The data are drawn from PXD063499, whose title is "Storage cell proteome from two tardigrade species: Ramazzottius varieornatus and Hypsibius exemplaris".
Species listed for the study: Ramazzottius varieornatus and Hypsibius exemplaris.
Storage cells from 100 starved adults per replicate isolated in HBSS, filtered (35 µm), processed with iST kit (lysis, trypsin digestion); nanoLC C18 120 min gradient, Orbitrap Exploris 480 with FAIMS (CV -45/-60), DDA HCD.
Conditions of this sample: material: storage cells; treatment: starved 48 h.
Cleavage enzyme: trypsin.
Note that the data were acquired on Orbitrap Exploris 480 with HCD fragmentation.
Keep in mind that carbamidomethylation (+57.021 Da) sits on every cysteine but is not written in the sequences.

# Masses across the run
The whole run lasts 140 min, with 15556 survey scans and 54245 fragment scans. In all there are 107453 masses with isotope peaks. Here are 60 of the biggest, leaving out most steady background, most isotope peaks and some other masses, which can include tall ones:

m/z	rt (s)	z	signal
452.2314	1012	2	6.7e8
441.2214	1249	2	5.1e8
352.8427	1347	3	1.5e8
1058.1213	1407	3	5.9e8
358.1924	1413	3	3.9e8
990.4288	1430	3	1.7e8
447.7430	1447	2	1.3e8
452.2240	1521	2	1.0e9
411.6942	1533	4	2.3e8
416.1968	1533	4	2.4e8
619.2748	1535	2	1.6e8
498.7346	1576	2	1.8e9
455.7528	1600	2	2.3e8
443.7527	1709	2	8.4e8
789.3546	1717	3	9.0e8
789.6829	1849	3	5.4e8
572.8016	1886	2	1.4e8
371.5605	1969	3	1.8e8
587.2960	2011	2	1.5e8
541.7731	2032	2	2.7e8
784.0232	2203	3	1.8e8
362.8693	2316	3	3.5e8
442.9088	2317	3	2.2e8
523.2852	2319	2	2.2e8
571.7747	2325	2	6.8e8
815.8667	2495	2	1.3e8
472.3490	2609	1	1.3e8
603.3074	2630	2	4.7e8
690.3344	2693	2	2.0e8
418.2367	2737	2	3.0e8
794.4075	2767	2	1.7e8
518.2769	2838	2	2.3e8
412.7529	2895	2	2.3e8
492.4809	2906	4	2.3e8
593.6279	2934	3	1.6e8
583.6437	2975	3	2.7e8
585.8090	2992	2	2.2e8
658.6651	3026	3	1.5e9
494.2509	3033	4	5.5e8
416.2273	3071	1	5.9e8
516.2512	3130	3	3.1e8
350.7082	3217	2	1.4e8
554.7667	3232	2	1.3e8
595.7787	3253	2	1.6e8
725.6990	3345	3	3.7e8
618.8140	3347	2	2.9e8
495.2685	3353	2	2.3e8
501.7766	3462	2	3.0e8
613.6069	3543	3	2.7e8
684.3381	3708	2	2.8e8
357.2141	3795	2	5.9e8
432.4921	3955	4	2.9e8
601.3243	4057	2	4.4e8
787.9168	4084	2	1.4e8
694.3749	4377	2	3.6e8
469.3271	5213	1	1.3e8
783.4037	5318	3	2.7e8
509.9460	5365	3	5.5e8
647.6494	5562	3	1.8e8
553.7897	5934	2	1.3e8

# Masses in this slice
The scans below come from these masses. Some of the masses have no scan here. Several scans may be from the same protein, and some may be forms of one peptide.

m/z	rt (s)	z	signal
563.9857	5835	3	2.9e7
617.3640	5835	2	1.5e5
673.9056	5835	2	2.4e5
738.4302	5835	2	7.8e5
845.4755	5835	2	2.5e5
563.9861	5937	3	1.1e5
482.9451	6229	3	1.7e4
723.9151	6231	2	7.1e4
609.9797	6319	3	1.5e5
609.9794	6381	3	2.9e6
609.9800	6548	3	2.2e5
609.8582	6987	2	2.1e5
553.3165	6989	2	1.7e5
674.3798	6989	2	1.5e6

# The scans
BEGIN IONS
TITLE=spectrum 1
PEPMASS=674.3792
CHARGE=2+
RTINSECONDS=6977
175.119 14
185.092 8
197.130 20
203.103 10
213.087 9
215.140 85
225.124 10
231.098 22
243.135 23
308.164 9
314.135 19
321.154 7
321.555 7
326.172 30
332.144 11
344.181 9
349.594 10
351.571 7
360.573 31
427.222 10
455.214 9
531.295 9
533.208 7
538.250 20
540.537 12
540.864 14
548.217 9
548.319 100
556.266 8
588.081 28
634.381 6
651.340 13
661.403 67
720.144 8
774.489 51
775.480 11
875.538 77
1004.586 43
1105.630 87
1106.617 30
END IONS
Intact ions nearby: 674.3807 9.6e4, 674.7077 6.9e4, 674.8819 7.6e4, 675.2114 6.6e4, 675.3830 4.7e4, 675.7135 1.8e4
Assignments: 175.119 y1 | 548.319 y4 | 661.403 y5 | 774.489 y6 | 875.538 y7 | 1004.586 y8 | 1105.630 y9 | 243.135 b2 | 344.181 b3 | 321.154 y2-NH3 | 531.295 y4-NH3 | 225.124 b2-H2O | 326.172 b3-H2O | 455.214 b4-H2O | 556.266 b5-H2O | 215.140 a2 | 203.103 internal TE-CO | 213.087 internal TE-H2O | 231.098 internal TE | 314.135 internal TET-H2O | 332.144 internal TET
Peptide candidates:
  EITETLLPLYR (confident, 99%)

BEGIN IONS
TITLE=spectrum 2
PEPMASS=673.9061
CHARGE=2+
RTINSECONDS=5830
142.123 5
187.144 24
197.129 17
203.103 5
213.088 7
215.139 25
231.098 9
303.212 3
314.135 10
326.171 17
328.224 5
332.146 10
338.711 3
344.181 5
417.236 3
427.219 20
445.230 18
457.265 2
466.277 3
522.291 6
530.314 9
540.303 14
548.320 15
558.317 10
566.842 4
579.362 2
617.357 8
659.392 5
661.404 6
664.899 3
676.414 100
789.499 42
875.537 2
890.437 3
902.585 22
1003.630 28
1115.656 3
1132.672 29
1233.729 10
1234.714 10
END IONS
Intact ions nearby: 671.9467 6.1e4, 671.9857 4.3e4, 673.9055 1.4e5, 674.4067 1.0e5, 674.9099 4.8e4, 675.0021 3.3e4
Assignments: 303.212 y2 | 466.277 y3 | 579.362 y4 | 676.414 y5 | 338.711 y5++ | 789.499 y6 | 902.585 y7 | 1003.630 y8 | 1132.672 y9 | 566.842 y9++ | 1233.729 y10 | 617.357 y10++ | 215.139 b2 | 344.181 b3 | 445.230 b4 | 558.317 b5 | 659.392 y5-NH3 | 1115.656 y9-NH3 | 197.129 b2-H2O | 326.171 b3-H2O | 427.219 b4-H2O | 540.303 b5-H2O | 187.144 a2 | 417.236 a4 | 664.899 precursor-H2O++ | 203.103 internal TE-CO | 213.088 internal TE-H2O | 231.098 internal TE | 314.135 internal TET-H2O | 328.224 internal TLL | 332.146 internal TET | 457.265 internal ETLL
Peptide candidates:
  ITETLLPLYRK (confident, 99%)

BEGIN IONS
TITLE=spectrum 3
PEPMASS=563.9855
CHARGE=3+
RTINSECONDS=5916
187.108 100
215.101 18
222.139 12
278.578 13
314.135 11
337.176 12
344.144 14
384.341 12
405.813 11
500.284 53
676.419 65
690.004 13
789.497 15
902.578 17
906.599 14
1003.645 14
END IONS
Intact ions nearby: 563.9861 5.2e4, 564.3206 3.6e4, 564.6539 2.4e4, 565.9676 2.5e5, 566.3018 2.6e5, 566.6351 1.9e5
Against scan 2, this peptide measures about 343.14 Da heavier. Recurring here: scan 2's y5, y6 and y7.
Assignments: 676.419 y5 | 789.497 y6 | 902.578 y7 | 215.101 b2 | 344.144 b3 | 187.108 a2
Peptide candidates:
  DVEITETLLPLYRK (fairly confident, 90%)

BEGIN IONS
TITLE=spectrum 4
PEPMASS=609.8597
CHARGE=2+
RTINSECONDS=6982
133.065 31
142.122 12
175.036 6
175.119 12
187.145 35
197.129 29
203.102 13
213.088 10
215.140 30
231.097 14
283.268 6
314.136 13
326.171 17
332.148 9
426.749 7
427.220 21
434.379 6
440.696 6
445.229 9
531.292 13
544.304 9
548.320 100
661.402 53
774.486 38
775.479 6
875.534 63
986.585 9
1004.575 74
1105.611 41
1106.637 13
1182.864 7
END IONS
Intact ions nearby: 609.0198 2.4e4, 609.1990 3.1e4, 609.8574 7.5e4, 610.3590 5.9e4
Compared with scan 2, the neutral mass is about 128.09 Da lighter. The peaks in common include that scan's b2 and b4. Shifted by that mass: scan 2's y2 to 175.119 (y1 here), y5 to 548.320 (y4 here), y6 to 661.402 (y5 here), y7 to 774.486 (y6 here), y8 to 875.534 (y7 here).
Assignments: 175.119 y1 | 548.320 y4 | 661.402 y5 | 774.486 y6 | 875.534 y7 | 1004.575 y8 | 215.140 b2 | 445.229 b4 | 531.292 y4-NH3 | 197.129 b2-H2O | 326.171 b3-H2O | 427.220 b4-H2O | 187.145 a2 | 203.102 internal TE-CO | 213.088 internal TE-H2O | 231.097 internal TE | 314.136 internal TET-H2O | 332.148 internal TET
Peptide candidates:
  ITETLLPLYR (confident, 99%)

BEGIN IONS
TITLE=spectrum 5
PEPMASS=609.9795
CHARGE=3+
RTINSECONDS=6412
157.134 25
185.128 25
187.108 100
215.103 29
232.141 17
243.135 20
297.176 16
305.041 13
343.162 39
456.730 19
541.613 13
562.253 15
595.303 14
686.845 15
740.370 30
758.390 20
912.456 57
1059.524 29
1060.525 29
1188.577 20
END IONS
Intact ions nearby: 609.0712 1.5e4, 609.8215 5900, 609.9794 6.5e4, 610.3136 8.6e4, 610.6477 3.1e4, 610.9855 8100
Assignments: 232.141 y2 | 562.253 y5 | 758.390 y7 | 912.456 y9 | 456.730 y9++ | 1059.524 y10 | 1188.577 y11 | 686.845 y13++ | 215.103 b2 | 343.162 b3 | 740.370 y7-H2O | 187.108 a2 | 157.134 internal LA-CO | 185.128 internal LA | 243.135 internal LE | 1060.525 y10 iso1
Peptide candidates:
  DVQLALEFAT(-h2o)PVNTDGR (tentative, 60%)
  DVQLALEFATPVNT(-h2o)DGR (doubtful, 15%)
  DVQLALEFATPVNTD(-h2o)GR (doubtful, 5%)
  none of these (doubtful, 20%)
The doubt is over which residue is modified.

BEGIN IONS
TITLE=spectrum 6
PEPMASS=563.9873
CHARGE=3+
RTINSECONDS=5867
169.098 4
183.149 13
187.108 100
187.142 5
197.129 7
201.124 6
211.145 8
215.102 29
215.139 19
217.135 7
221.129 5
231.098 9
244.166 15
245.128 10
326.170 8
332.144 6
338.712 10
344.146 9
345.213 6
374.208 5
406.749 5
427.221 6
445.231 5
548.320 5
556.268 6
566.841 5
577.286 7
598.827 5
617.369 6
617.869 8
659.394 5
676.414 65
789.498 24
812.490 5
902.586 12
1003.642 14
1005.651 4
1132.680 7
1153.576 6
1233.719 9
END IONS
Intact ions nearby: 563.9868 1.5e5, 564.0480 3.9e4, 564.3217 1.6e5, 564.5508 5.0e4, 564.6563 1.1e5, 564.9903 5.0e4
Same precursor as scan 3. The peaks in common include scan 3's b2, b3, y5, y6 and y7.
Assignments: 676.414 y5 | 338.712 y5++ | 789.498 y6 | 902.586 y7 | 1003.642 y8 | 1132.680 y9 | 566.841 y9++ | 1233.719 y10 | 617.369 y10++ | 215.102 b2 | 344.146 b3 | 659.394 y5-NH3 | 187.108 a2 | 183.149 internal LP-CO | 197.129 internal IT-H2O | 211.145 internal LP | 215.139 internal IT | 231.098 internal TE | 332.144 internal TET | 374.208 internal PLY | 445.231 internal ITET | 617.869 y10++ iso1
Peptide candidates:
  DVEITETLLPLYRK (confident, 99%)

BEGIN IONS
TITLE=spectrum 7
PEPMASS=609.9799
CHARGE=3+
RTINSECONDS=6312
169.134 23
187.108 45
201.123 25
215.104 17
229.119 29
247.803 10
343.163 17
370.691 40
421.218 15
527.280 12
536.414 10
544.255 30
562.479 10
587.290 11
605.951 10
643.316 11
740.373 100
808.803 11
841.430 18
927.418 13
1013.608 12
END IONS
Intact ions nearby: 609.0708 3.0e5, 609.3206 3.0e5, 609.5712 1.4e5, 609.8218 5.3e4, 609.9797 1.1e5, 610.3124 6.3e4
Assignments: 544.255 y5 | 643.316 y6 | 740.373 y7 | 370.691 y7++ | 841.430 y8 | 421.218 y8++ | 215.104 b2 | 343.163 b3 | 527.280 b5 | 187.108 a2
Peptide candidates:
  DVQLALEFATPVNT(-h2o)DGR (doubtful, 25%)
  DVQLALEFATPVNTD(-h2o)GR (doubtful, 10%)
  none of these (leaning, 65%)
The doubt is over which residue is modified.

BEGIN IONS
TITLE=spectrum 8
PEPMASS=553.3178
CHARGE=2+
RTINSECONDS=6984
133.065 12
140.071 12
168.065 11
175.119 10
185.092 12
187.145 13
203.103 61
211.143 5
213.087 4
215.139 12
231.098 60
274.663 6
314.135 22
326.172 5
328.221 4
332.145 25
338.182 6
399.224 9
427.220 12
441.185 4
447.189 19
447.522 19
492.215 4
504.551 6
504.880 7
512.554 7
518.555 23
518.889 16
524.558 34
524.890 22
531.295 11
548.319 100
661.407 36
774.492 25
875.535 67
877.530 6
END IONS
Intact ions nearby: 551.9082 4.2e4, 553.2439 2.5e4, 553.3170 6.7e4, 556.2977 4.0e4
Relative to scan 4, this peptide measures about 113.08 Da lighter. The two peak together, so the shorter may have broken off the longer in the ion source. Recurring here: scan 4's y1, y4, y5, y6 and y7. Shifted by that mass: that scan's b4 to 332.145 (b3 here).
Assignments: 175.119 y1 | 338.182 y2 | 548.319 y4 | 274.663 y4++ | 661.407 y5 | 774.492 y6 | 875.535 y7 | 231.098 b2 | 332.145 b3 | 531.295 y4-NH3 | 213.087 b2-H2O | 314.135 b3-H2O | 427.220 b4-H2O | 203.103 a2 | 187.145 internal TL-CO | 211.143 internal LP | 215.139 internal TL | 328.221 internal TLL
Peptide candidates:
  TETLLPLYR (confident, 99%)

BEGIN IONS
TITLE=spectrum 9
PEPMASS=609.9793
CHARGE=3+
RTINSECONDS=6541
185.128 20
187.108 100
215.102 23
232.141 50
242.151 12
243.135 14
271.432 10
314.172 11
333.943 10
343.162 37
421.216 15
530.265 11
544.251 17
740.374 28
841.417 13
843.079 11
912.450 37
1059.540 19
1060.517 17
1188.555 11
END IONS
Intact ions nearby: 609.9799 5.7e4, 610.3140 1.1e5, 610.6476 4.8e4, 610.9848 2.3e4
Assignments: 232.141 y2 | 544.251 y5 | 740.374 y7 | 841.417 y8 | 421.216 y8++ | 912.450 y9 | 1059.540 y10 | 530.265 y10++ | 1188.555 y11 | 215.102 b2 | 343.162 b3 | 187.108 a2 | 185.128 internal LA | 242.151 internal QL | 243.135 internal LE | 314.172 internal ALE
Peptide candidates:
  DVQLALEFATPVNT(-h2o)DGR (tentative, 60%)
  DVQLALEFATPVNTD(-h2o)GR (doubtful, 25%)
The doubt is over which residue is modified.

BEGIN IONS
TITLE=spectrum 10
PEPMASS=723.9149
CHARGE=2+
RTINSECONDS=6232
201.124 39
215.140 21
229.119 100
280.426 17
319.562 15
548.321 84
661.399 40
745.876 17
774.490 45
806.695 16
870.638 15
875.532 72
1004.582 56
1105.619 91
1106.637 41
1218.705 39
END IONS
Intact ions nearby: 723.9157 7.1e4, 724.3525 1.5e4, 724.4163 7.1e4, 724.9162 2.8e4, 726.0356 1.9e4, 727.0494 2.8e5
Against scan 1, this peptide measures about 99.07 Da heavier. Recurring here: that scan's y4, y5, y6, y7, y8 and y9.
Assignments: 548.321 y4 | 661.399 y5 | 774.490 y6 | 875.532 y7 | 1004.582 y8 | 1105.619 y9 | 1218.705 y10 | 229.119 b2 | 201.124 a2 | 215.140 internal IT
Peptide candidates:
  VEITETLLPLYR (confident, 99%)

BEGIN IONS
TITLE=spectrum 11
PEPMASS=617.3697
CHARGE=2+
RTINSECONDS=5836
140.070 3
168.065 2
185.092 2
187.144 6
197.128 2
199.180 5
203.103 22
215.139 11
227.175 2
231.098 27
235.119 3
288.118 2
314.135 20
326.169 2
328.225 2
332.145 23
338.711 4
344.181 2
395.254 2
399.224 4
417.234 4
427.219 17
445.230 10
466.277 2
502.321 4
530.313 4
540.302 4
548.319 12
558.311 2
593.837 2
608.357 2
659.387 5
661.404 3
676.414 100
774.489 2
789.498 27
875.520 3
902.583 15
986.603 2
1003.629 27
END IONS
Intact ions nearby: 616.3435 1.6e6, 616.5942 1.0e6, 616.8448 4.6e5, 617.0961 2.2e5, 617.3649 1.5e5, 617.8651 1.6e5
Compared with scan 2, this peptide measures about 113.07 Da lighter. The two peak together, so the shorter may have broken off the longer in the ion source. Shared peaks include that scan's y3, y5, y5++, y6, y7 and y8.
Assignments: 466.277 y3 | 676.414 y5 | 338.711 y5++ | 789.498 y6 | 395.254 y6++ | 902.583 y7 | 1003.629 y8 | 502.321 y8++ | 231.098 b2 | 332.145 b3 | 445.230 b4 | 558.311 b5 | 659.387 y5-NH3 | 986.603 y8-NH3 | 314.135 b3-H2O | 427.219 b4-H2O | 540.302 b5-H2O | 203.103 a2 | 417.234 a4 | 608.357 precursor-H2O++ | 187.144 internal TL-CO | 197.128 internal TL-H2O | 199.180 internal LL-CO | 215.139 internal TL | 227.175 internal LL | 326.169 internal ETL-H2O | 328.225 internal TLL | 344.181 internal ETL
Peptide candidates:
  TETLLPLYRK (fairly confident, 90%)

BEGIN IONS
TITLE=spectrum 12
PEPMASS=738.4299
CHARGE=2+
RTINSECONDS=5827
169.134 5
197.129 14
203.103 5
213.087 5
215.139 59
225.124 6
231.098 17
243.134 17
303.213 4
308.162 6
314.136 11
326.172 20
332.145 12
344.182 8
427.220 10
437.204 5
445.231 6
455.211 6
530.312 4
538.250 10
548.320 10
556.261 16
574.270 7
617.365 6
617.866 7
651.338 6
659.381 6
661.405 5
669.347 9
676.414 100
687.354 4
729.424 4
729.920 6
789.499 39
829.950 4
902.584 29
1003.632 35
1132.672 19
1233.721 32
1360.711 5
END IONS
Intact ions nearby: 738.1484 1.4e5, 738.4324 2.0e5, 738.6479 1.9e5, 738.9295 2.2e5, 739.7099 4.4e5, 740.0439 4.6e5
Against scan 1, the neutral mass is about 128.10 Da heavier. Recurring here: that scan's b2 and b3. Moved by the same mass: that scan's y1 to 303.213 (y2 here), y4 to 676.414 (y5 here), y5 to 789.499 (y6 here), y6 to 902.584 (y7 here), y7 to 1003.632 (y8 here).
Assignments: 303.213 y2 | 676.414 y5 | 789.499 y6 | 902.584 y7 | 1003.632 y8 | 1132.672 y9 | 1233.721 y10 | 617.365 y10++ | 243.134 b2 | 344.182 b3 | 574.270 b5 | 687.354 b6 | 225.124 b2-H2O | 326.172 b3-H2O | 455.211 b4-H2O | 556.261 b5-H2O | 669.347 b6-H2O | 215.139 a2 | 729.424 precursor-H2O++ | 729.920 precursor-NH3++ | 203.103 internal TE-CO | 213.087 internal TE-H2O | 231.098 internal TE | 314.136 internal TET-H2O | 332.145 internal TET | 445.231 internal ITET | 530.312 internal PLYR | 617.866 y10++ iso1
Peptide candidates:
  EITETLLPLYRK (confident, 99%)

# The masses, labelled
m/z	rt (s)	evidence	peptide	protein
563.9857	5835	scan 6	DVEITETLLPLYRK	Vitellogenin (A0A1D1UL42)
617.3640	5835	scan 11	TETLLPLYRK	Vitellogenin (A0A1D1UL42)
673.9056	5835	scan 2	ITETLLPLYRK	Vitellogenin (A0A1D1UL42)
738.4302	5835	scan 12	EITETLLPLYRK	Vitellogenin (A0A1D1UL42)
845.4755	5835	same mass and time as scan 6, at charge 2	DVEITETLLPLYRK	Vitellogenin (A0A1D1UL42)
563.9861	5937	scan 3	DVEITETLLPLYRK	Vitellogenin (A0A1D1UL42)
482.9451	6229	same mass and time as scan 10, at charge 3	VEITETLLPLYR	Vitellogenin (A0A1D1UL42)
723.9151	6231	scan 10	VEITETLLPLYR	Vitellogenin (A0A1D1UL42)
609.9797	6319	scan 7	DVQLALEFATPVNT(-h2o)DGR (only a guess)	Vitellogenin (A0A1D1UL42), if the peptide is right
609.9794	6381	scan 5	DVQLALEFAT(-h2o)PVNTDGR (uncertain)	Vitellogenin (A0A1D1UL42), if the peptide is right
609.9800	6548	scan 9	DVQLALEFATPVNT(-h2o)DGR (site uncertain)	Vitellogenin (A0A1D1UL42)
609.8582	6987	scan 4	ITETLLPLYR	Vitellogenin (A0A1D1UL42)
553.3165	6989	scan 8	TETLLPLYR	Vitellogenin (A0A1D1UL42)
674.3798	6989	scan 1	EITETLLPLYR	Vitellogenin (A0A1D1UL42)

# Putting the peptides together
- Scans 1, 2, 3, 4, 6, 8, 9, 10, 11 and 12: 9 peptides of Vitellogenin (RvY_01073-1, A0A1D1UL42). These scans cover residues 683-696 and 761-777 of its 1785 residues. Scans 5 and 7 may belong here too.